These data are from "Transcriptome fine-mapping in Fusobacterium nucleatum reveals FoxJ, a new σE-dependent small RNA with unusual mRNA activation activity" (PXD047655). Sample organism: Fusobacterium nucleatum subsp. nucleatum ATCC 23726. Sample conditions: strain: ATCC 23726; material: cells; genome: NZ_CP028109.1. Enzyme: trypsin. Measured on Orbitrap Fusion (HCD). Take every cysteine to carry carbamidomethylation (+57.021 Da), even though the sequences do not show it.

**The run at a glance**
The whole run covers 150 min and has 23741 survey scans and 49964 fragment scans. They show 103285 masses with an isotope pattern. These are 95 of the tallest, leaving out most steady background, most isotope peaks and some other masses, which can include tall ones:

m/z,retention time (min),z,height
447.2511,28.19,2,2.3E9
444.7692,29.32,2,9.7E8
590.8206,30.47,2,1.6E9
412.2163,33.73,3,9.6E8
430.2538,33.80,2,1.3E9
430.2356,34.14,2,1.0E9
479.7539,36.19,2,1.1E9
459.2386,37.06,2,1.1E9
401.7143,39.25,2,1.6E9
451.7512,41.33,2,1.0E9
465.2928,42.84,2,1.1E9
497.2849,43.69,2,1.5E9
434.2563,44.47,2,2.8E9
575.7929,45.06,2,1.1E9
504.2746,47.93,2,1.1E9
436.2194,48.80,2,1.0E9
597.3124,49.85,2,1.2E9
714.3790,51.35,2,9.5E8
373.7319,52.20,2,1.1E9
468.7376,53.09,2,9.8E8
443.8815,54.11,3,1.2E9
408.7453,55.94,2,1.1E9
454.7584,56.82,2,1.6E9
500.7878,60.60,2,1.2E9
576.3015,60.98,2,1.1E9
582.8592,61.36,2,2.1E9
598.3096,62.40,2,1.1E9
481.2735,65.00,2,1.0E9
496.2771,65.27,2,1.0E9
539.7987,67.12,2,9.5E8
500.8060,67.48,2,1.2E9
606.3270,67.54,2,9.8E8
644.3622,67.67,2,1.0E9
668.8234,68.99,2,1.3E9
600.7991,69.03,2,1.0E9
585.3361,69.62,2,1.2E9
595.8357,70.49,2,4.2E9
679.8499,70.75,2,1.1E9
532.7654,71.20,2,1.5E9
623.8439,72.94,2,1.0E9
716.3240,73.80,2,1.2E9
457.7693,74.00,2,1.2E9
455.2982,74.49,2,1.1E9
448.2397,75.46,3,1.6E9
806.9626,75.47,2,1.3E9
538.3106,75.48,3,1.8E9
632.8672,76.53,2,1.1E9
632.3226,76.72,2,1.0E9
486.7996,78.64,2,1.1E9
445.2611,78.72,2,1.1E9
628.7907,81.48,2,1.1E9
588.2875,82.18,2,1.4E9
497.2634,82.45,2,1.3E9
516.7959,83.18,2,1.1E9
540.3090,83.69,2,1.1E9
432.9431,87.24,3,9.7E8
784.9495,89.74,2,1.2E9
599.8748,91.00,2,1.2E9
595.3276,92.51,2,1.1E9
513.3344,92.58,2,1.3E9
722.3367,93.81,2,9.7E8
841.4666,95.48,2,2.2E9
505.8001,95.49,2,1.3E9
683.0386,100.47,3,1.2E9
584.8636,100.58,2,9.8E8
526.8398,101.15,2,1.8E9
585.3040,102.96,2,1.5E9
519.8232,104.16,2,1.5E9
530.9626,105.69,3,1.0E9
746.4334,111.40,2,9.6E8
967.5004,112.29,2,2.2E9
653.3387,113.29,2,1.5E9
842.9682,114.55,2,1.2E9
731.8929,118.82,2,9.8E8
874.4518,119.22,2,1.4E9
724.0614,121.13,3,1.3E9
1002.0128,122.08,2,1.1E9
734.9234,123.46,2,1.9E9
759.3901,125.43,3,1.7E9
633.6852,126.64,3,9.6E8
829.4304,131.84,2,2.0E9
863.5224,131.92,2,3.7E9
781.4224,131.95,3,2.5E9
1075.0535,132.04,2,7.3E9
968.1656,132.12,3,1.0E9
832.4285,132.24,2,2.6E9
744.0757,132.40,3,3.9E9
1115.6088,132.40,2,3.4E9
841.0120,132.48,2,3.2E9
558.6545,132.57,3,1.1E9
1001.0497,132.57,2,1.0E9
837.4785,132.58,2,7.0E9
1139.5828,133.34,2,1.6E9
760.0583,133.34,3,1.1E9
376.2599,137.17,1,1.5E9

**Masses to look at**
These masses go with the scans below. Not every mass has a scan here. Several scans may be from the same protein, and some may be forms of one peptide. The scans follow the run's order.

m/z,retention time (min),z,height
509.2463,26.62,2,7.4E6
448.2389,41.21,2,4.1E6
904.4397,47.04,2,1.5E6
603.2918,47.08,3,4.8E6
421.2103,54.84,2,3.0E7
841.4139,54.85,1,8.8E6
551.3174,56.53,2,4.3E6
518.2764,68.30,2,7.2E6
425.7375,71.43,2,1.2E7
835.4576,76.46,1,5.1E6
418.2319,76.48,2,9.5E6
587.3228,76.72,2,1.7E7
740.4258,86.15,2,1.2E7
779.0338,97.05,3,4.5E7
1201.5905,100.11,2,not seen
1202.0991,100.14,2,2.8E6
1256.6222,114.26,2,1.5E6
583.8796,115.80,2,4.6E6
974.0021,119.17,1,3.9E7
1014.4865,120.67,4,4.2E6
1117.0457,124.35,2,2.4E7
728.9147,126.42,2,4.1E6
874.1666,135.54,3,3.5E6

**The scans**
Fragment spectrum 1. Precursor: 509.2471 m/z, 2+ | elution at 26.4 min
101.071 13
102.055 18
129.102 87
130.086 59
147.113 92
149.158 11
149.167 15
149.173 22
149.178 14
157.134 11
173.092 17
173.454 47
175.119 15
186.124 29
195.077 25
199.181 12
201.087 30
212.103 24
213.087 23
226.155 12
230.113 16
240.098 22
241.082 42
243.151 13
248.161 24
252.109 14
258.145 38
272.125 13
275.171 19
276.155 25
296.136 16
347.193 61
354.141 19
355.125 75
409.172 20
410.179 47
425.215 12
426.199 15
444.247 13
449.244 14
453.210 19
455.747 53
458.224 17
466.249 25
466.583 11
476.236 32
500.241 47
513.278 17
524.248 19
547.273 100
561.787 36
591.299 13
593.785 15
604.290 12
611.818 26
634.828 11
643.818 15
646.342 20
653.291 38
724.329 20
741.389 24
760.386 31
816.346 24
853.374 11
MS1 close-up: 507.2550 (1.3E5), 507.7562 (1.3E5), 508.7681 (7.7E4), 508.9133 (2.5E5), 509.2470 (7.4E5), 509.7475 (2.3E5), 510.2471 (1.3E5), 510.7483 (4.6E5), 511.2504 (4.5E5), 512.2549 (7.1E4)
Sequence: QENVAEAEK
Assignment confidence: 0.99
Not ruled out: -
Source protein: Tetratricopeptide repeat protein (HMPREF0397_1026, D5RCU1)
Ions assigned:
101.071 13 a1
102.055 18 immonium E
129.102 87 y1-H2O
130.086 59 y1-NH3
147.113 92 y1
149.158 11 ?
149.167 15 ?
149.173 22 ?
149.178 14 ?
157.134 11 ?
173.092 17 AE-CO internal
173.454 47 ?
175.119 15 ?
186.124 29 ?
195.077 25 ?
199.181 12 ?
201.087 30 AE internal
212.103 24 ?
213.087 23 ?
226.155 12 ?
230.113 16 a2
240.098 22 b2-H2O
241.082 42 b2-NH3
243.151 13 ?
248.161 24 ?
252.109 14 ?
258.145 38 y2-H2O
272.125 13 AEA internal
275.171 19 ?
276.155 25 y2
296.136 16 ?
347.193 61 y3
354.141 19 b3-H2O
355.125 75 b3-NH3
409.172 20 ?
410.179 47 ?
425.215 12 ?
426.199 15 ?
444.247 13 ?
449.244 14 ?
453.210 19 b4-H2O
455.747 53 ?
458.224 17 y4-H2O
466.249 25 ?
466.583 11 ?
476.236 32 y4
500.241 47 precursor-H2O++
513.278 17 ?
524.248 19 b5-H2O
547.273 100 y5
561.787 36 ?
591.299 13 ?
593.785 15 ?
604.290 12 ?
611.818 26 ?
634.828 11 ?
643.818 15 ?
646.342 20 y6
653.291 38 b6-H2O
724.329 20 b7-H2O
741.389 24 ?
760.386 31 y7
816.346 24 ?
853.374 11 b8-H2O

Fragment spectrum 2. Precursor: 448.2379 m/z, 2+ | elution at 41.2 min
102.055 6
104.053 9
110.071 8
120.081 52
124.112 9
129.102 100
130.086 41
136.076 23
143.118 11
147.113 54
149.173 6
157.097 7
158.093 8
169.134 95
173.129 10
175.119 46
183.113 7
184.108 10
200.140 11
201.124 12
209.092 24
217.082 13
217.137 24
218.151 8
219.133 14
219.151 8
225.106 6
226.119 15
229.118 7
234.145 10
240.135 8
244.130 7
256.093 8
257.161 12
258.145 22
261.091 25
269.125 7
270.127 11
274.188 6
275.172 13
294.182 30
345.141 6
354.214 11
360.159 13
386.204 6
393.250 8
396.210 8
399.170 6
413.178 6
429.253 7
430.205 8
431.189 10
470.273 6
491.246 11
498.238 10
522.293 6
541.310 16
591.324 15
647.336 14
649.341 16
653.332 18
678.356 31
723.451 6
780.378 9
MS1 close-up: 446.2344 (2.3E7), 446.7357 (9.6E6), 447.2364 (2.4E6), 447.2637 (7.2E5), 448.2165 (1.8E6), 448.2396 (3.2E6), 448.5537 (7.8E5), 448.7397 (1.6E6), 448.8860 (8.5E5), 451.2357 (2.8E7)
Sequence: NKMEVFK
Assignment confidence: 0.99
Not ruled out: -
Source protein: ATPase AAA-type core domain-containing protein (HMPREF0397_0949, D5RCL4)
Ions assigned:
102.055 6 immonium E
104.053 9 immonium M
110.071 8 ?
120.081 52 immonium F
124.112 9 ?
129.102 100 y1-H2O
130.086 41 y1-NH3
136.076 23 ?
143.118 11 ?
147.113 54 y1
149.173 6 ?
157.097 7 ?
158.093 8 ?
169.134 95 ?
173.129 10 ?
175.119 46 ?
183.113 7 ?
184.108 10 ?
200.140 11 ?
201.124 12 ?
209.092 24 ?
217.082 13 ?
217.137 24 ?
218.151 8 ?
219.133 14 ?
219.151 8 ?
225.106 6 ?
226.119 15 b2-NH3
229.118 7 ?
234.145 10 ?
240.135 8 ?
244.130 7 ?
256.093 8 ?
257.161 12 ?
258.145 22 ?
261.091 25 ?
269.125 7 ?
270.127 11 ?
274.188 6 ?
275.172 13 ?
294.182 30 y2
345.141 6 ?
354.214 11 ?
360.159 13 MEV internal
386.204 6 ?
393.250 8 y3
396.210 8 ?
399.170 6 ?
413.178 6 ?
429.253 7 ?
430.205 8 ?
431.189 10 ?
470.273 6 ?
491.246 11 ?
498.238 10 ?
522.293 6 y4
541.310 16 ?
591.324 15 ?
647.336 14 ?
649.341 16 ?
653.332 18 y5
678.356 31 ?
723.451 6 ?
780.378 9 ?

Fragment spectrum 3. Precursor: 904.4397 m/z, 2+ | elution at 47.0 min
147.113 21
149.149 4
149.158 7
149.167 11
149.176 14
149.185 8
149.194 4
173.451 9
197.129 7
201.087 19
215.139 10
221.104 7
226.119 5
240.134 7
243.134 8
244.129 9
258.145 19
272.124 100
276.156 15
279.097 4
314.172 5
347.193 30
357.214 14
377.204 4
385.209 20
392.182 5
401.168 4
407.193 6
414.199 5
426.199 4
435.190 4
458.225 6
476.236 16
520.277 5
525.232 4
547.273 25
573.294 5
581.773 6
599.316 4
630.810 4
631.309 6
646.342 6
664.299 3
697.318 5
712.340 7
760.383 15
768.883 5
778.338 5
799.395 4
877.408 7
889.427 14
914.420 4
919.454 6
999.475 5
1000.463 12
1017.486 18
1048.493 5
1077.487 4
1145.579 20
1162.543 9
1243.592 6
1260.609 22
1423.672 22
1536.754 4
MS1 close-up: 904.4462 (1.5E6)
Compared with scan 1, this peptide measures about 790.39 Da heavier. Shared peaks include scan 1's y1, y2, y3, y4, y5, y6 and y7.
Sequence: AAEIYDKQENVAEAEK
Assignment confidence: 0.99
Not ruled out: -
Source protein: Tetratricopeptide repeat protein (HMPREF0397_1026, D5RCU1)
Ions assigned:
147.113 21 y1
149.149 4 ?
149.158 7 ?
149.167 11 ?
149.176 14 ?
149.185 8 ?
149.194 4 ?
173.451 9 ?
197.129 7 ?
201.087 19 AE internal
215.139 10 EI-CO internal
221.104 7 ?
226.119 5 ?
240.134 7 ?
243.134 8 EI internal
244.129 9 a3
258.145 19 y2-H2O
272.124 100 b3
276.156 15 y2
279.097 4 YD internal
314.172 5 AEI internal
347.193 30 y3
357.214 14 a4
377.204 4 ?
385.209 20 b4
392.182 5 IYD internal
401.168 4 AEAE internal
407.193 6 YDK internal
414.199 5 ENVA internal
426.199 4 ?
435.190 4 ?
458.225 6 y4-H2O
476.236 16 y4
520.277 5 IYDK internal
525.232 4 ?
547.273 25 y5
573.294 5 y10++
581.773 6 b10++
599.316 4 ?
630.810 4 y11++
631.309 6 b11++
646.342 6 y6
664.299 3 ?
697.318 5 ?
712.340 7 y12++
760.383 15 y7
768.883 5 y13++
778.338 5 ?
799.395 4 ?
877.408 7 ?
889.427 14 y8
914.420 4 ?
919.454 6 b8
999.475 5 y9-H2O
1000.463 12 y9-NH3
1017.486 18 y9
1048.493 5 b9
1077.487 4 ?
1145.579 20 y10
1162.543 9 b10
1243.592 6 b11-H2O
1260.609 22 y11
1423.672 22 y12
1536.754 4 y13

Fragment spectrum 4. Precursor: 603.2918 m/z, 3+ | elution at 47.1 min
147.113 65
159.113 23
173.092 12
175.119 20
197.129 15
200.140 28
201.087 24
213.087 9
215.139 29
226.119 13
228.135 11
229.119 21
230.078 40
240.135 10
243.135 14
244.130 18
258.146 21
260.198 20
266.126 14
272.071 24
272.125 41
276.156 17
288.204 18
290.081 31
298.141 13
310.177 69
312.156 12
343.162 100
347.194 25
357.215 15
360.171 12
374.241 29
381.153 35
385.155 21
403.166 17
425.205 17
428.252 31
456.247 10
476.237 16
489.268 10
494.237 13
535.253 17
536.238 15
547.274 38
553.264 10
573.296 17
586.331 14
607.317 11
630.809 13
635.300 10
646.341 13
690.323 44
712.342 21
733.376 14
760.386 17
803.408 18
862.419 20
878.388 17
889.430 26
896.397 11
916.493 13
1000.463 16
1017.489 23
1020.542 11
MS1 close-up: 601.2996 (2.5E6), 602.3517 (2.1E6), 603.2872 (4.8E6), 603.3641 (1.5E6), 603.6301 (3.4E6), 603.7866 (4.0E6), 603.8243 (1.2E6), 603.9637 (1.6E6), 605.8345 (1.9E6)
Same neutral mass as scan 3, in a different charge state and at about the same time. Recurring here: scan 3's y5, y6, y7, y8, y9, y10++, y11++ and y12++.
Sequence: AAEIYDKQENVAEAEK
Assignment confidence: 0.90
Not ruled out: -
Source protein: Tetratricopeptide repeat protein (HMPREF0397_1026, D5RCU1)
Ions assigned:
147.113 65 y1
159.113 23 ?
173.092 12 ?
175.119 20 ?
197.129 15 ?
200.140 28 ?
201.087 24 ?
213.087 9 ?
215.139 29 ?
226.119 13 ?
228.135 11 ?
229.119 21 ?
230.078 40 ?
240.135 10 ?
243.135 14 ?
244.130 18 a3
258.146 21 y2-H2O
260.198 20 ?
266.126 14 ?
272.071 24 ?
272.125 41 b3
276.156 17 y2
288.204 18 ?
290.081 31 ?
298.141 13 ?
310.177 69 ?
312.156 12 ?
343.162 100 ENV internal
347.194 25 y3
357.215 15 ?
360.171 12 ?
374.241 29 ?
381.153 35 ?
385.155 21 ?
403.166 17 ?
425.205 17 ?
428.252 31 ?
456.247 10 ?
476.237 16 y4
489.268 10 ?
494.237 13 ?
535.253 17 YDKQ internal
536.238 15 ?
547.274 38 y5
553.264 10 ?
573.296 17 y10++
586.331 14 ?
607.317 11 ?
630.809 13 y11++
635.300 10 ?
646.341 13 y6
690.323 44 ?
712.342 21 y12++
733.376 14 ?
760.386 17 y7
803.408 18 ?
862.419 20 ?
878.388 17 ?
889.430 26 y8
896.397 11 ?
916.493 13 ?
1000.463 16 y9-NH3
1017.489 23 y9
1020.542 11 ?

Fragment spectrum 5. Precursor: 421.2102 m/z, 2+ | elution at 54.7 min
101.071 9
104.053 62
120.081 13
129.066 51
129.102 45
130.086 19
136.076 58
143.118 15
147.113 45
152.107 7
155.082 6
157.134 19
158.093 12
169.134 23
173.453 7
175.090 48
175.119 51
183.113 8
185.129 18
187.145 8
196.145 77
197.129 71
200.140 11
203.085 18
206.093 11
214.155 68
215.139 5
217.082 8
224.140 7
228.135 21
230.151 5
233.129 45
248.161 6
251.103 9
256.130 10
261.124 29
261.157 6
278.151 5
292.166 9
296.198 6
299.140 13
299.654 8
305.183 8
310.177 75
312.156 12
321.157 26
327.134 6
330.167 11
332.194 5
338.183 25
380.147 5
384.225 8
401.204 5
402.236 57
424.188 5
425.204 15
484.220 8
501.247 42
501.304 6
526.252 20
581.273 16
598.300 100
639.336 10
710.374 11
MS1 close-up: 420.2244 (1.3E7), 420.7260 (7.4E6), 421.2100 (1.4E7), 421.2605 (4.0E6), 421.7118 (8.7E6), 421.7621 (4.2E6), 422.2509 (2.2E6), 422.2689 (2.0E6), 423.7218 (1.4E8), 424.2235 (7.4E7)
Sequence: MALTDYK
Assignment confidence: 0.99
Not ruled out: -
Source protein: Tetratricopeptide repeat protein (HMPREF0397_1026, D5RCU1)
Ions assigned:
101.071 9 ?
104.053 62 immonium M
120.081 13 ?
129.066 51 ?
129.102 45 y1-H2O
130.086 19 y1-NH3
136.076 58 immonium Y
143.118 15 ?
147.113 45 y1
152.107 7 ?
155.082 6 ?
157.134 19 ?
158.093 12 ?
169.134 23 ?
173.453 7 ?
175.090 48 a2
175.119 51 ?
183.113 8 ?
185.129 18 ?
187.145 8 ?
196.145 77 ?
197.129 71 ?
200.140 11 ?
203.085 18 b2
206.093 11 ?
214.155 68 ?
215.139 5 ?
217.082 8 ?
224.140 7 ?
228.135 21 ?
230.151 5 ?
233.129 45 ?
248.161 6 ?
251.103 9 ?
256.130 10 ?
261.124 29 ?
261.157 6 ?
278.151 5 ?
292.166 9 y2-H2O
296.198 6 ?
299.140 13 ?
299.654 8 ?
305.183 8 ?
310.177 75 y2
312.156 12 LTD-H2O internal
321.157 26 ?
327.134 6 ?
330.167 11 LTD internal
332.194 5 ?
338.183 25 ?
380.147 5 TDY internal
384.225 8 ?
401.204 5 ALTD internal
402.236 57 ?
424.188 5 ?
425.204 15 y3
484.220 8 ?
501.247 42 ?
501.304 6 ?
526.252 20 y4
581.273 16 ?
598.300 100 ?
639.336 10 y5
710.374 11 y6

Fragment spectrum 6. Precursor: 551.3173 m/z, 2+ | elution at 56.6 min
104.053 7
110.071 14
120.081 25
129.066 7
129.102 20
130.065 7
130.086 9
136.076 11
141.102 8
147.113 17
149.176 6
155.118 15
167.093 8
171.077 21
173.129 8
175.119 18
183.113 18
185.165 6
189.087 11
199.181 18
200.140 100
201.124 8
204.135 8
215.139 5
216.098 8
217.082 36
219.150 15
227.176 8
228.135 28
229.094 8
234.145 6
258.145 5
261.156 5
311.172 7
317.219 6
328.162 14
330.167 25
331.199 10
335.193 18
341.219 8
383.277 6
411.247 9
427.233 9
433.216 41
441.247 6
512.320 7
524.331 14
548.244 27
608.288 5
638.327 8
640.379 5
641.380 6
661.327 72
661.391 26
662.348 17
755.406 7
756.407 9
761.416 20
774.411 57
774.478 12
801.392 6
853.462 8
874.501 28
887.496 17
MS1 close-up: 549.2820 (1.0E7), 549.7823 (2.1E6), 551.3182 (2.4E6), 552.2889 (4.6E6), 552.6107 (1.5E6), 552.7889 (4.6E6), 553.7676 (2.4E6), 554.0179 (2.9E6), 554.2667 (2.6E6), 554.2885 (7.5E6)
Sequence: NILVNNVTSK
Assignment confidence: 0.99
Not ruled out: -
Source protein: precorrin-2 dehydrogenase (HMPREF0397_2067, D5RFT2)
Ions assigned:
104.053 7 ?
110.071 14 ?
120.081 25 ?
129.066 7 ?
129.102 20 y1-H2O
130.065 7 ?
130.086 9 y1-NH3
136.076 11 ?
141.102 8 ?
147.113 17 y1
149.176 6 ?
155.118 15 ?
167.093 8 ?
171.077 21 ?
173.129 8 ?
175.119 18 ?
183.113 18 ?
185.165 6 ?
189.087 11 ?
199.181 18 ?
200.140 100 a2
201.124 8 ?
204.135 8 ?
215.139 5 ?
216.098 8 ?
217.082 36 ?
219.150 15 ?
227.176 8 ?
228.135 28 b2
229.094 8 ?
234.145 6 y2
258.145 5 ?
261.156 5 ?
311.172 7 ?
317.219 6 ?
328.162 14 VNN internal
330.167 25 ?
331.199 10 ?
335.193 18 y3
341.219 8 b3
383.277 6 ?
411.247 9 ?
427.233 9 VNNV internal
433.216 41 ?
441.247 6 LVNN internal
512.320 7 ?
524.331 14 ?
548.244 27 ?
608.288 5 ?
638.327 8 ?
640.379 5 ?
641.380 6 ?
661.327 72 ?
661.391 26 ?
662.348 17 y6
755.406 7 ?
756.407 9 ?
761.416 20 y7
774.411 57 ?
774.478 12 ?
801.392 6 ?
853.462 8 ?
874.501 28 y8
887.496 17 ?
Further peaks fit a co-eluting peptide: TDIILDNGSR, charge 2, m/z 552.29; its peaks: y1 175.119, b2 217.082, b3 330.167, y4 433.216, y5 548.244, y6 661.327, y7 774.411, y8 887.496

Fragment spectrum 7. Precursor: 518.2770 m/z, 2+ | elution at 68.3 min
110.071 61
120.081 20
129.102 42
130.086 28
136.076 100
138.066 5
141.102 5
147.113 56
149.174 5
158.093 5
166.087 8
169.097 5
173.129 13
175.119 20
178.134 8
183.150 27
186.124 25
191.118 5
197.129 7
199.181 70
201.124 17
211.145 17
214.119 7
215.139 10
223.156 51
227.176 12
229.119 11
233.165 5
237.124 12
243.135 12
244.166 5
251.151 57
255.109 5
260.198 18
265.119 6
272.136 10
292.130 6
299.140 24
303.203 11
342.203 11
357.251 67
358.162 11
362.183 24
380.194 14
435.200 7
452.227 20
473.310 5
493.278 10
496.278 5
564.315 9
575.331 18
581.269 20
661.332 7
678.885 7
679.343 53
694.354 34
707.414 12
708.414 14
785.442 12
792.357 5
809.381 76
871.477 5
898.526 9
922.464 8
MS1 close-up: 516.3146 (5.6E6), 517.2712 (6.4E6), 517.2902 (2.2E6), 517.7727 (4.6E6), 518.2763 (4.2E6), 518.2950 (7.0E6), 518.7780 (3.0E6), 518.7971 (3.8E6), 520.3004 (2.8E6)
Sequence: LIDIEYNR
Assignment confidence: 0.99
Not ruled out: -
Source protein: ATPase AAA-type core domain-containing protein (HMPREF0397_0949, D5RCL4)
Ions assigned:
110.071 61 ?
120.081 20 ?
129.102 42 ?
130.086 28 ?
136.076 100 immonium Y
138.066 5 ?
141.102 5 ?
147.113 56 ?
149.174 5 ?
158.093 5 y1-NH3
166.087 8 ?
169.097 5 ?
173.129 13 ?
175.119 20 y1
178.134 8 ?
183.150 27 ?
186.124 25 ?
191.118 5 ?
197.129 7 ?
199.181 70 a2
201.124 17 ?
211.145 17 ?
214.119 7 ?
215.139 10 ?
223.156 51 ?
227.176 12 b2
229.119 11 ?
233.165 5 ?
237.124 12 ?
243.135 12 ?
244.166 5 ?
251.151 57 ?
255.109 5 ?
260.198 18 ?
265.119 6 ?
272.136 10 y2-NH3
292.130 6 ?
299.140 24 ?
303.203 11 ?
342.203 11 b3
357.251 67 ?
358.162 11 DIE internal
362.183 24 ?
380.194 14 ?
435.200 7 y3-NH3
452.227 20 y3
473.310 5 ?
493.278 10 ?
496.278 5 ?
564.315 9 ?
575.331 18 ?
581.269 20 y4
661.332 7 ?
678.885 7 ?
679.343 53 ?
694.354 34 y5
707.414 12 ?
708.414 14 ?
785.442 12 ?
792.357 5 y6-NH3
809.381 76 y6
871.477 5 ?
898.526 9 ?
922.464 8 y7

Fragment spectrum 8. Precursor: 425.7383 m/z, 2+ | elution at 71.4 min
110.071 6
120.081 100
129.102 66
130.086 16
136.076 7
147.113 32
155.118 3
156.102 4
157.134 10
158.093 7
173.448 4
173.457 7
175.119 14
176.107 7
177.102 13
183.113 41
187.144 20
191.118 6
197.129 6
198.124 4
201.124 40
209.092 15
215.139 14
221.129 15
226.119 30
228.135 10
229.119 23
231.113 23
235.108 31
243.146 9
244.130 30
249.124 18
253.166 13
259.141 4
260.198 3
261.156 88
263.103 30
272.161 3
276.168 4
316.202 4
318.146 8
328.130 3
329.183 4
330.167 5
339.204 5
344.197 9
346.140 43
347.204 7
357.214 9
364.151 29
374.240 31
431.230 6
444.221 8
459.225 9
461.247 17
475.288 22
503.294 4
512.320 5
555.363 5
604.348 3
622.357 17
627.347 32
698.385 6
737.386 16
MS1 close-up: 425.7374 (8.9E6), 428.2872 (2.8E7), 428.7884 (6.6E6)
Sequence: LDFTLNK
Assignment confidence: 0.99
Not ruled out: -
Source protein: ATPase AAA-type core domain-containing protein (HMPREF0397_0949, D5RCL4)
Ions assigned:
110.071 6 ?
120.081 100 immonium F
129.102 66 y1-H2O
130.086 16 y1-NH3
136.076 7 ?
147.113 32 y1
155.118 3 ?
156.102 4 ?
157.134 10 ?
158.093 7 ?
173.448 4 ?
173.457 7 ?
175.119 14 ?
176.107 7 ?
177.102 13 ?
183.113 41 ?
187.144 20 TL-CO internal
191.118 6 ?
197.129 6 TL-H2O internal
198.124 4 ?
201.124 40 a2
209.092 15 ?
215.139 14 TL internal
221.129 15 FT-CO internal
226.119 30 ?
228.135 10 LN internal
229.119 23 b2
231.113 23 FT-H2O internal
235.108 31 DF-CO internal
243.146 9 y2-H2O
244.130 30 y2-NH3
249.124 18 FT internal
253.166 13 ?
259.141 4 ?
260.198 3 ?
261.156 88 y2
263.103 30 DF internal
272.161 3 ?
276.168 4 ?
316.202 4 ?
318.146 8 ?
328.130 3 ?
329.183 4 TLN internal
330.167 5 ?
339.204 5 ?
344.197 9 ?
346.140 43 DFT-H2O internal
347.204 7 ?
357.214 9 y3-NH3
364.151 29 DFT internal
374.240 31 y3
431.230 6 ?
444.221 8 ?
459.225 9 b4-H2O
461.247 17 ?
475.288 22 y4
503.294 4 ?
512.320 5 ?
555.363 5 ?
604.348 3 y5-H2O
622.357 17 y5
627.347 32 ?
698.385 6 ?
737.386 16 y6

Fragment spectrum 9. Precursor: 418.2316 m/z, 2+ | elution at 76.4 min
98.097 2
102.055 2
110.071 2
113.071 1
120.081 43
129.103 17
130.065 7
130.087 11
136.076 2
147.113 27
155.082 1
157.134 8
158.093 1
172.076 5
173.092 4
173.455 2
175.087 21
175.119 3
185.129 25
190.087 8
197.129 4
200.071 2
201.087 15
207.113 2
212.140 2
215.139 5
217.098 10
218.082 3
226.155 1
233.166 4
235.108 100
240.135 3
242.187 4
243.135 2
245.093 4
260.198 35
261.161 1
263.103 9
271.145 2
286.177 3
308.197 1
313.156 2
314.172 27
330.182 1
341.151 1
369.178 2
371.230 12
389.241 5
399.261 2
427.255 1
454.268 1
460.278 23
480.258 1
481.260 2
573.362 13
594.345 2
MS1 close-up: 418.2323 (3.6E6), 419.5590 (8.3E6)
Sequence: DFIAEIK
Assignment confidence: 0.99
Not ruled out: -
Source protein: Putative N-acetylmannosamine-6-phosphate 2-epimerase (nanE, Q8RDN5) (or a close relative)
Ions assigned:
98.097 2 ?
102.055 2 immonium E
110.071 2 ?
113.071 1 ?
120.081 43 immonium F
129.103 17 y1-H2O
130.065 7 ?
130.087 11 y1-NH3
136.076 2 ?
147.113 27 y1
155.082 1 ?
157.134 8 IA-CO internal
158.093 1 ?
172.076 5 ?
173.092 4 AE-CO internal
173.455 2 ?
175.087 21 ?
175.119 3 ?
185.129 25 IA internal
190.087 8 ?
197.129 4 ?
200.071 2 ?
201.087 15 AE internal
207.113 2 ?
212.140 2 ?
215.139 5 EI-CO internal
217.098 10 ?
218.082 3 ?
226.155 1 ?
233.166 4 FI-CO internal
235.108 100 a2
240.135 3 ?
242.187 4 y2-H2O
243.135 2 EI internal
245.093 4 b2-H2O
260.198 35 y2
261.161 1 FI internal
263.103 9 b2
271.145 2 ?
286.177 3 ?
308.197 1 ?
313.156 2 ?
314.172 27 IAE internal
330.182 1 ?
341.151 1 ?
369.178 2 ?
371.230 12 y3-H2O
389.241 5 y3
399.261 2 ?
427.255 1 IAEI internal
454.268 1 ?
460.278 23 y4
480.258 1 ?
481.260 2 ?
573.362 13 y5
594.345 2 ?

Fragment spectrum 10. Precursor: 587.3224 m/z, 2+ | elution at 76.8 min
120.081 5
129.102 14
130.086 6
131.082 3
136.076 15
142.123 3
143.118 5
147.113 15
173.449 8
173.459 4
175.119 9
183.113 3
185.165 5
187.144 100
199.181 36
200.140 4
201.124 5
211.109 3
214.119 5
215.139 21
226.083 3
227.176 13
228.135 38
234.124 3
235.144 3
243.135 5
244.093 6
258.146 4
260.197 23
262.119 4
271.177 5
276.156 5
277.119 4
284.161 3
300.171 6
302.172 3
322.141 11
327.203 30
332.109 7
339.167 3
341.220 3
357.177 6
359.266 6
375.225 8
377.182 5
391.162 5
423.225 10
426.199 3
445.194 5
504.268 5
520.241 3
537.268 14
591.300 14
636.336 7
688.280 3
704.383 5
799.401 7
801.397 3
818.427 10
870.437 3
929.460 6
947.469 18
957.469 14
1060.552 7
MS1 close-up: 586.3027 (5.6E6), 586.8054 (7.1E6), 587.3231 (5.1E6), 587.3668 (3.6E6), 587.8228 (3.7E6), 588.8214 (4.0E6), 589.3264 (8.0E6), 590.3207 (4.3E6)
Sequence: ILENLSEDLK
Assignment confidence: 0.99
Not ruled out: -
Source protein: ATPase AAA-type core domain-containing protein (HMPREF0397_0949, D5RCL4)
Ions assigned:
120.081 5 ?
129.102 14 y1-H2O
130.086 6 y1-NH3
131.082 3 ?
136.076 15 ?
142.123 3 ?
143.118 5 ?
147.113 15 y1
173.449 8 ?
173.459 4 ?
175.119 9 ?
183.113 3 ?
185.165 5 ?
187.144 100 ?
199.181 36 a2
200.140 4 ?
201.124 5 ?
211.109 3 ?
214.119 5 ?
215.139 21 ?
226.083 3 ?
227.176 13 b2
228.135 38 ?
234.124 3 ?
235.144 3 ?
243.135 5 ?
244.093 6 ?
258.146 4 ?
260.197 23 y2
262.119 4 ?
271.177 5 ?
276.156 5 ?
277.119 4 ?
284.161 3 ?
300.171 6 ?
302.172 3 ?
322.141 11 ?
327.203 30 ?
332.109 7 SED internal
339.167 3 LEN-H2O internal
341.220 3 ?
357.177 6 LEN internal
359.266 6 ?
375.225 8 y3
377.182 5 ?
391.162 5 ?
423.225 10 ?
426.199 3 ?
445.194 5 LSED internal
504.268 5 y4
520.241 3 ?
537.268 14 ?
591.300 14 y5
636.336 7 ?
688.280 3 ?
704.383 5 y6
799.401 7 ?
801.397 3 y7-NH3
818.427 10 y7
870.437 3 ?
929.460 6 y8-H2O
947.469 18 y8
957.469 14 ?
1060.552 7 y9
Further peaks fit a co-eluting peptide: TLSAYVNFEK, charge 2, m/z 586.30; its peaks: b2 215.139, y2 276.156, b3 302.172, y3 423.225, y4 537.268, y5 636.336, y6 799.401, y7 870.437, y8 957.469

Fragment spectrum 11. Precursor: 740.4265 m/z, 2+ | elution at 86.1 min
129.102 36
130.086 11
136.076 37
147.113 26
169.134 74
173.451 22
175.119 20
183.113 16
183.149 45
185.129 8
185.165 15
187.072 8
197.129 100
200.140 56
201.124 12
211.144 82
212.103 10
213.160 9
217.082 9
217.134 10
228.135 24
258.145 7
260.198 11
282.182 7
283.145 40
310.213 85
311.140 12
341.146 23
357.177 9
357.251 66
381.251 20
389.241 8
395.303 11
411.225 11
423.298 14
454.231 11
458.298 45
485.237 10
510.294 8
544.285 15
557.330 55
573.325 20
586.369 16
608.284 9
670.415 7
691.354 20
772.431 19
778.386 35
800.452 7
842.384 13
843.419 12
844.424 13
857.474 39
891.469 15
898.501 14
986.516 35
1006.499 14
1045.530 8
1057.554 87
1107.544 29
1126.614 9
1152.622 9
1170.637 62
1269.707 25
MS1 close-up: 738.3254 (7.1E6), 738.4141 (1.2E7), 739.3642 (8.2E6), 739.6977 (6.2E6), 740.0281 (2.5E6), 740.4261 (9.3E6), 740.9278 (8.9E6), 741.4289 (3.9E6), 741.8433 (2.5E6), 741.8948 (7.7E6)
Sequence: IPVIAEGNIDTPLK
Assignment confidence: 0.99
Not ruled out: -
Source protein: Putative N-acetylmannosamine-6-phosphate 2-epimerase (nanE, Q8RDN5)
Ions assigned:
129.102 36 y1-H2O
130.086 11 y1-NH3
136.076 37 ?
147.113 26 y1
169.134 74 PV-CO internal
173.451 22 ?
175.119 20 ?
183.113 16 ?
183.149 45 a2
185.129 8 IA internal
185.165 15 VI-CO internal
187.072 8 EG internal
197.129 100 PV internal
200.140 56 NI-CO internal
201.124 12 ?
211.144 82 b2
212.103 10 ?
213.160 9 VI internal
217.082 9 DT internal
217.134 10 ?
228.135 24 NI internal
258.145 7 ?
260.198 11 y2
282.182 7 ?
283.145 40 ?
310.213 85 b3
311.140 12 ?
341.146 23 ?
357.177 9 ?
357.251 66 y3
381.251 20 PVIA internal
389.241 8 ?
395.303 11 a4
411.225 11 ?
423.298 14 b4
454.231 11 ?
458.298 45 y4
485.237 10 ?
510.294 8 PVIAE internal
544.285 15 ?
557.330 55 ?
573.325 20 y5
586.369 16 ?
608.284 9 ?
670.415 7 ?
691.354 20 ?
772.431 19 ?
778.386 35 ?
800.452 7 y7
842.384 13 ?
843.419 12 ?
844.424 13 ?
857.474 39 y8
891.469 15 ?
898.501 14 ?
986.516 35 y9
1006.499 14 ?
1045.530 8 ?
1057.554 87 y10
1107.544 29 ?
1126.614 9 ?
1152.622 9 y11-H2O
1170.637 62 y11
1269.707 25 y12

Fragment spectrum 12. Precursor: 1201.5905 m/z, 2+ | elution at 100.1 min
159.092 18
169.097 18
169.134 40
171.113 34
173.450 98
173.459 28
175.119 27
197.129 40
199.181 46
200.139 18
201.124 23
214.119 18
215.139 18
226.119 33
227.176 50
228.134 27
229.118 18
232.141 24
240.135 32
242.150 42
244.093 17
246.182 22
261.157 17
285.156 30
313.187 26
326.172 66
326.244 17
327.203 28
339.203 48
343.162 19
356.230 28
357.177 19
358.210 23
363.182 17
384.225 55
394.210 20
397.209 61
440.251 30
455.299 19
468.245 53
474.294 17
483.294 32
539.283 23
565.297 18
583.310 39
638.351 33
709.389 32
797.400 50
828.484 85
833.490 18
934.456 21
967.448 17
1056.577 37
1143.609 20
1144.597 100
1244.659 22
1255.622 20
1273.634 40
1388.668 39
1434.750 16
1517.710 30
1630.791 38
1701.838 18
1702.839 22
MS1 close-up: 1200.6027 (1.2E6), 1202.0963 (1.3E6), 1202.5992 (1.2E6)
Sequence: LIVSCQALEDEPLHSSFIMGR
Assignment confidence: 0.90
Not ruled out: -
Source protein: Putative N-acetylmannosamine-6-phosphate 2-epimerase (nanE, Q8RDN5)
Ions assigned:
159.092 18 ?
169.097 18 ?
169.134 40 ?
171.113 34 ?
173.450 98 ?
173.459 28 ?
175.119 27 y1
197.129 40 ?
199.181 46 a2
200.139 18 ?
201.124 23 ?
214.119 18 ?
215.139 18 ?
226.119 33 ?
227.176 50 b2
228.134 27 ?
229.118 18 ?
232.141 24 y2
240.135 32 ?
242.150 42 ?
244.093 17 ?
246.182 22 ?
261.157 17 ?
285.156 30 ?
313.187 26 QAL internal
326.172 66 ?
326.244 17 b3
327.203 28 ?
339.203 48 ?
343.162 19 ?
356.230 28 ?
357.177 19 ?
358.210 23 ?
363.182 17 y3
384.225 55 ?
394.210 20 ?
397.209 61 ?
440.251 30 ?
455.299 19 ?
468.245 53 ?
474.294 17 ?
483.294 32 ?
539.283 23 ?
565.297 18 ?
583.310 39 ?
638.351 33 ?
709.389 32 ?
797.400 50 y7
828.484 85 ?
833.490 18 ?
934.456 21 y8
967.448 17 ?
1056.577 37 ?
1143.609 20 ?
1144.597 100 y10
1244.659 22 ?
1255.622 20 y11-H2O
1273.634 40 y11
1388.668 39 y12
1434.750 16 ?
1517.710 30 y13
1630.791 38 y14
1701.838 18 y15
1702.839 22 y15 M+1

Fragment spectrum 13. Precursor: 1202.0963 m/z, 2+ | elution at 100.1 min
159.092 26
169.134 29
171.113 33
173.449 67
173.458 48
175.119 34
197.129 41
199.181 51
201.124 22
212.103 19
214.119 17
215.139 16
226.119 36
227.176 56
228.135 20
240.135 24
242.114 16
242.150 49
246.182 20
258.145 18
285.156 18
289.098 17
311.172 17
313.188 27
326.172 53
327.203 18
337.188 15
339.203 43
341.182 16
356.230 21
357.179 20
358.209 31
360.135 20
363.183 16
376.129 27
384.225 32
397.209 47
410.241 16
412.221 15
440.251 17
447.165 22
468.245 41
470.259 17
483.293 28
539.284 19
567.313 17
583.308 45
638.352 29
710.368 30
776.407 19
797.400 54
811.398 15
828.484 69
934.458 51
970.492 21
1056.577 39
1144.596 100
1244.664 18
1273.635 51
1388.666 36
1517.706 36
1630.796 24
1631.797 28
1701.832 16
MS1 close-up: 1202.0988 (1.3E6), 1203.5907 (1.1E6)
Sequence: LIVSCQALEDEPLHSSFIMGR isolated at M+1
Assignment confidence: 0.98
Not ruled out: -
Source protein: Putative N-acetylmannosamine-6-phosphate 2-epimerase (nanE, Q8RDN5)
Ions assigned:
159.092 26 ?
169.134 29 ?
171.113 33 ?
173.449 67 ?
173.458 48 ?
175.119 34 y1
197.129 41 ?
199.181 51 a2
201.124 22 ?
212.103 19 ?
214.119 17 ?
215.139 16 ?
226.119 36 ?
227.176 56 b2
228.135 20 ?
240.135 24 ?
242.114 16 ?
242.150 49 ?
246.182 20 ?
258.145 18 ?
285.156 18 ?
289.098 17 ?
311.172 17 ?
313.188 27 QAL internal
326.172 53 ?
327.203 18 ?
337.188 15 ?
339.203 43 ?
341.182 16 ?
356.230 21 ?
357.179 20 ?
358.209 31 ?
360.135 20 CQA internal
363.183 16 y3
376.129 27 SCQ internal
384.225 32 ?
397.209 47 ?
410.241 16 ?
412.221 15 ?
440.251 17 ?
447.165 22 SCQA internal
468.245 41 ?
470.259 17 ?
483.293 28 ?
539.284 19 ?
567.313 17 ?
583.308 45 ?
638.352 29 ?
710.368 30 y6
776.407 19 ?
797.400 54 y7
811.398 15 ?
828.484 69 ?
934.458 51 y8
970.492 21 ?
1056.577 39 ?
1144.596 100 y10
1244.664 18 ?
1273.635 51 y11
1388.666 36 y12
1517.706 36 y13
1630.796 24 y14
1631.797 28 y14 M+1
1701.832 16 y15

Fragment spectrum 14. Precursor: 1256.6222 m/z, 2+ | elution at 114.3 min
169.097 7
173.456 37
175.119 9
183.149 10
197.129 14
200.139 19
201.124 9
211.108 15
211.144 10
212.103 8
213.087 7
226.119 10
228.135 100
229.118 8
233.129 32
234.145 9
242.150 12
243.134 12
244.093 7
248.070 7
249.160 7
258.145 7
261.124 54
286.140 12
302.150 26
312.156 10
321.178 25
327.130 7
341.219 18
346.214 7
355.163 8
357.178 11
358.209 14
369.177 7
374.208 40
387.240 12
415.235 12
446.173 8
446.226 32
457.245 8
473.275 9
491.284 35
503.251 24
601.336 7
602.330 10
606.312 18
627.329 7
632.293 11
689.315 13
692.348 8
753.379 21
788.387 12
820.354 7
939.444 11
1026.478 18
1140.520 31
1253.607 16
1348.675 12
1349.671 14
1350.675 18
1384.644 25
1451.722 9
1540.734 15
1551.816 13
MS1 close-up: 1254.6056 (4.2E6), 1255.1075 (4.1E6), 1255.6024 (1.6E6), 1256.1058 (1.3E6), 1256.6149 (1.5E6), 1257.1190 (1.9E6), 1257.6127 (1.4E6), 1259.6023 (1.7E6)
Sequence: not identified

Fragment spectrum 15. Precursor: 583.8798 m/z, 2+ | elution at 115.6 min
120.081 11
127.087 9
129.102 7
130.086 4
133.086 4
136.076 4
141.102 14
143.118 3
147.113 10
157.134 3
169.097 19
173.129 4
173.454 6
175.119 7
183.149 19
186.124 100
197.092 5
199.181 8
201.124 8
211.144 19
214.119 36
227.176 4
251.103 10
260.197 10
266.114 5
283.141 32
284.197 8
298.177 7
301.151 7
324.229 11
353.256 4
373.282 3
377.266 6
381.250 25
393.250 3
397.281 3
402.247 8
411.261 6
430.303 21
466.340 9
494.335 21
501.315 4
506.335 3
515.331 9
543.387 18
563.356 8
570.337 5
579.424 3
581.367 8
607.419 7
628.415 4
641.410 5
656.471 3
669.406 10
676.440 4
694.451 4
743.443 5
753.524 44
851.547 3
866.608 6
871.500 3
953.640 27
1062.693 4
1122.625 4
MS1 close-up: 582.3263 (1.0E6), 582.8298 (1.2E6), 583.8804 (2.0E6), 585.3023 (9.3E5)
Sequence: NVSLPIIGIIK
Assignment confidence: 0.99
Not ruled out: -
Source protein: Putative N-acetylmannosamine-6-phosphate 2-epimerase (nanE, Q8RDN5)
Ions assigned:
120.081 11 ?
127.087 9 ?
129.102 7 y1-H2O
130.086 4 y1-NH3
133.086 4 ?
136.076 4 ?
141.102 14 ?
143.118 3 ?
147.113 10 y1
157.134 3 ?
169.097 19 ?
173.129 4 SL-CO internal
173.454 6 ?
175.119 7 ?
183.149 19 LP-CO internal
186.124 100 a2
197.092 5 b2-NH3
199.181 8 II-CO internal
201.124 8 SL internal
211.144 19 LP internal
214.119 36 b2
227.176 4 II internal
251.103 10 ?
260.197 10 y2
266.114 5 ?
283.141 32 b3-H2O
284.197 8 IIG internal
298.177 7 SLP internal
301.151 7 b3
324.229 11 LPI internal
353.256 4 ?
373.282 3 y3
377.266 6 y7++
381.250 25 PIIG internal
393.250 3 ?
397.281 3 IIGI internal
402.247 8 ?
411.261 6 SLPI internal
430.303 21 y4
466.340 9 ?
494.335 21 PIIGI internal
501.315 4 ?
506.335 3 ?
515.331 9 ?
543.387 18 y5
563.356 8 ?
570.337 5 ?
579.424 3 ?
581.367 8 ?
607.419 7 PIIGII internal
628.415 4 ?
641.410 5 ?
656.471 3 y6
669.406 10 ?
676.440 4 ?
694.451 4 ?
743.443 5 ?
753.524 44 y7
851.547 3 ?
866.608 6 y8
871.500 3 ?
953.640 27 y9
1062.693 4 ?
1122.625 4 ?

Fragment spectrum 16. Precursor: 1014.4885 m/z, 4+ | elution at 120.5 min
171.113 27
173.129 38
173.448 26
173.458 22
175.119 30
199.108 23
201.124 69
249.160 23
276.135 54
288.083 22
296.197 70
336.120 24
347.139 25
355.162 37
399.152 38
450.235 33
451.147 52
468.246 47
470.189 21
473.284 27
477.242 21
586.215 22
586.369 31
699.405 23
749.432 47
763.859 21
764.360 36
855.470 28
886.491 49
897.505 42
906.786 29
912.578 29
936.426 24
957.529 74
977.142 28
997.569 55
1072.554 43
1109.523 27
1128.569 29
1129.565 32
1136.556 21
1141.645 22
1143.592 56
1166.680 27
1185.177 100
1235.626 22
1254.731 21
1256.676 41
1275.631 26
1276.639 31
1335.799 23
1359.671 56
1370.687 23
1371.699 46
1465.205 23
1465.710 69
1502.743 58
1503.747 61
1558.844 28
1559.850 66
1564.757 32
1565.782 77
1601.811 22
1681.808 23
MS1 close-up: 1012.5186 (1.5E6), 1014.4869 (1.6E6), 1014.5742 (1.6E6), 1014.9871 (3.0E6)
Sequence: no reliable match
Several fragments fit a peptide of similar m/z: ISIYGDDYPTPDGTCIRDYIHVMDLADAHYLALNR, charge 4, m/z 1014.24; its peaks: y1 175.119, b2 201.124, y4 473.284, y5 586.369, y6 749.432, y7 886.491, y8 957.529, y9 1072.554, y10 1143.592, y11 1256.676, y12 1371.699, y13 1502.743, y14 1601.811

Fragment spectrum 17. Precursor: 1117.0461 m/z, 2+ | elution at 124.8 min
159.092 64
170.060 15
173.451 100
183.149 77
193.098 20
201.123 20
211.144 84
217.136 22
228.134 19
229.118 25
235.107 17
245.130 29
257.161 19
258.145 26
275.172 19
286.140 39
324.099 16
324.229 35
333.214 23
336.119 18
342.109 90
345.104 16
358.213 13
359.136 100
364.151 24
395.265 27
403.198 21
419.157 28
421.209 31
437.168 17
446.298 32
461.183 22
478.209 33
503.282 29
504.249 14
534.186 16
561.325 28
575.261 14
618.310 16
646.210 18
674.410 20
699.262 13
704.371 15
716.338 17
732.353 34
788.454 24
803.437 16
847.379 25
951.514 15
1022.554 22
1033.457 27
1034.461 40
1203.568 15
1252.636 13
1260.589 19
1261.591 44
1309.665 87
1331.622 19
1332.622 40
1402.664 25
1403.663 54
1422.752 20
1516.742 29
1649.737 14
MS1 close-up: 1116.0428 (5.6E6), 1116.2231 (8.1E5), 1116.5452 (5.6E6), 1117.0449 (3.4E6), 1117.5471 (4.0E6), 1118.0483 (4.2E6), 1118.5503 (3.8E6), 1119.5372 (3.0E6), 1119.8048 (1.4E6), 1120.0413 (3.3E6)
Sequence: no peptide assigned

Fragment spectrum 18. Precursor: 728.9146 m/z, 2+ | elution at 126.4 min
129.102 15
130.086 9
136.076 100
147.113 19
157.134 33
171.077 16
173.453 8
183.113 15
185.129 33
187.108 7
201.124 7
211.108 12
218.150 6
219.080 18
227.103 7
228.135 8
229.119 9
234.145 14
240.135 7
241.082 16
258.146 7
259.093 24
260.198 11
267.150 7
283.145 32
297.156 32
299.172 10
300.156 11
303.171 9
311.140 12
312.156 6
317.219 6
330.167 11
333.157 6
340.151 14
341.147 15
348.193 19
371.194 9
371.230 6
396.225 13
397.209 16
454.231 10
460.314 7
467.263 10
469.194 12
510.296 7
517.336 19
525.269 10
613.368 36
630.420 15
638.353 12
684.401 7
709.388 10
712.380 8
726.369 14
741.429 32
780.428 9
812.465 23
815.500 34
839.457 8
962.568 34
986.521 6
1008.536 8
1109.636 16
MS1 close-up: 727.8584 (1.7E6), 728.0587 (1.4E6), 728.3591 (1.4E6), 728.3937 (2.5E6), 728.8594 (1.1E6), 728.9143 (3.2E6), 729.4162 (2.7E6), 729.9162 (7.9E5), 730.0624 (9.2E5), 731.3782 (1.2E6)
Sequence: ALYFFGQLGSIIK
Assignment confidence: 0.99
Not ruled out: -
Source protein: ATPase AAA-type core domain-containing protein (HMPREF0397_0949, D5RCL4)
Ions assigned:
129.102 15 y1-H2O
130.086 9 y1-NH3
136.076 100 immonium Y
147.113 19 y1
157.134 33 a2
171.077 16 ?
173.453 8 ?
183.113 15 ?
185.129 33 b2
187.108 7 ?
201.124 7 ?
211.108 12 ?
218.150 6 ?
219.080 18 ?
227.103 7 ?
228.135 8 ?
229.119 9 ?
234.145 14 ?
240.135 7 LGS-H2O internal
241.082 16 ?
258.146 7 LGS internal
259.093 24 ?
260.198 11 y2
267.150 7 ?
283.145 32 ?
297.156 32 ?
299.172 10 GQL internal
300.156 11 ?
303.171 9 ?
311.140 12 ?
312.156 6 ?
317.219 6 ?
330.167 11 ?
333.157 6 FGQ internal
340.151 14 ?
341.147 15 ?
348.193 19 b3
371.194 9 ?
371.230 6 y7-NH3++
396.225 13 ?
397.209 16 ?
454.231 10 ?
460.314 7 y4
467.263 10 ?
469.194 12 ?
510.296 7 ?
517.336 19 y5
525.269 10 ?
613.368 36 ?
630.420 15 y6
638.353 12 ?
684.401 7 ?
709.388 10 ?
712.380 8 ?
726.369 14 ?
741.429 32 ?
780.428 9 ?
812.465 23 ?
815.500 34 y8
839.457 8 ?
962.568 34 y9
986.521 6 ?
1008.536 8 ?
1109.636 16 y10

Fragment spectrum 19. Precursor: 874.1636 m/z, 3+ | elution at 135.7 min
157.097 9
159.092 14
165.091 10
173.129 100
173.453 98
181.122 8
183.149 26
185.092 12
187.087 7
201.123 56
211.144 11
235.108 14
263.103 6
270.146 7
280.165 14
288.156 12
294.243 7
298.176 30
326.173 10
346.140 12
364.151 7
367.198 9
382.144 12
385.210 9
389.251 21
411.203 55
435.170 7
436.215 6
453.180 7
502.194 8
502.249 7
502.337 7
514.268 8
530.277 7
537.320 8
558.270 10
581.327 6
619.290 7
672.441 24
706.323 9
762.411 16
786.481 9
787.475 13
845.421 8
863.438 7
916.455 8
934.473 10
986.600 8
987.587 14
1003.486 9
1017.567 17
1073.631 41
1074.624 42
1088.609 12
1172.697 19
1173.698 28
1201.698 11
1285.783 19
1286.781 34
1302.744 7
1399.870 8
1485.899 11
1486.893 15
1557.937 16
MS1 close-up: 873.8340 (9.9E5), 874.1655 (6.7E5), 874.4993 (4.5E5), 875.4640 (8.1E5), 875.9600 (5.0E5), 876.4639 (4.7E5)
Sequence: unassigned
Several fragments fit a peptide of similar m/z: SISPLSMYALASILVSSLNGLINKK, charge 3, m/z 873.83; its peaks: b2 201.123, b3 288.156, b4 385.210, y3 389.251, y4 502.337, y6 672.441, y7 786.481, y9 986.600, y10 1073.631, y11 1172.697, y12 1285.783, y14 1485.899

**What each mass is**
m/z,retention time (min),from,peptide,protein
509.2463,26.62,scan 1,QENVAEAEK,Tetratricopeptide repeat protein (D5RCU1)
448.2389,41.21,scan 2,NKMEVFK,ATPase AAA-type core domain-containing protein (D5RCL4)
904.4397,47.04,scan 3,AAEIYDKQENVAEAEK,Tetratricopeptide repeat protein (D5RCU1)
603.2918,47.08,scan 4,AAEIYDKQENVAEAEK,Tetratricopeptide repeat protein (D5RCU1)
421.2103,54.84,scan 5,MALTDYK,Tetratricopeptide repeat protein (D5RCU1)
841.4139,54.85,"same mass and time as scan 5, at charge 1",MALTDYK,Tetratricopeptide repeat protein (D5RCU1)
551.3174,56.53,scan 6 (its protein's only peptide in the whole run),NILVNNVTSK,precorrin-2 dehydrogenase (D5RFT2) (rests on one peptide)
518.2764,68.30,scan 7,LIDIEYNR,ATPase AAA-type core domain-containing protein (D5RCL4)
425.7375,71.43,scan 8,LDFTLNK,ATPase AAA-type core domain-containing protein (D5RCL4)
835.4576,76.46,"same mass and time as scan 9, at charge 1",DFIAEIK,nanE (or a close relative)
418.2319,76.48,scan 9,DFIAEIK,nanE (or a close relative)
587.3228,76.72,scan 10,ILENLSEDLK,ATPase AAA-type core domain-containing protein (D5RCL4)
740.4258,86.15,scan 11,IPVIAEGNIDTPLK,nanE
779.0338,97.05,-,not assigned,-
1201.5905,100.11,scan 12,LIVSCQALEDEPLHSSFIMGR,nanE
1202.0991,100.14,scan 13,LIVSCQALEDEPLHSSFIMGR isolated at M+1,nanE
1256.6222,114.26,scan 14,not assigned,-
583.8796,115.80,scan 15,NVSLPIIGIIK,nanE
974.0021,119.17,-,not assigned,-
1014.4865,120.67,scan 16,not assigned,-
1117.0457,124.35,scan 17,not assigned,-
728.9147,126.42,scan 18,ALYFFGQLGSIIK,ATPase AAA-type core domain-containing protein (D5RCL4)
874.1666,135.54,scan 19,not assigned,-

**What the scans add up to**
- Scans 1, 3, 4 and 5: 3 peptides of Tetratricopeptide repeat protein (HMPREF0397_1026, D5RCU1). These scans cover residues 841-847 and 864-879 of its 936 residues.
- Scans 2, 7, 8, 10 and 18: 5 peptides of ATPase AAA-type core domain-containing protein (HMPREF0397_0949, D5RCL4). These scans cover residues 82-94, 146-152, 234-240, 306-313 and 354-363 of its 441 residues.
- Scans 9, 11, 12, 13 and 15: 4 peptides of Putative N-acetylmannosamine-6-phosphate 2-epimerase (nanE, Q8RDN5). These scans cover residues 12-32, 59-69, 114-120 and 178-191 of its 224 residues. 1 of the peptides could also come from a close relative.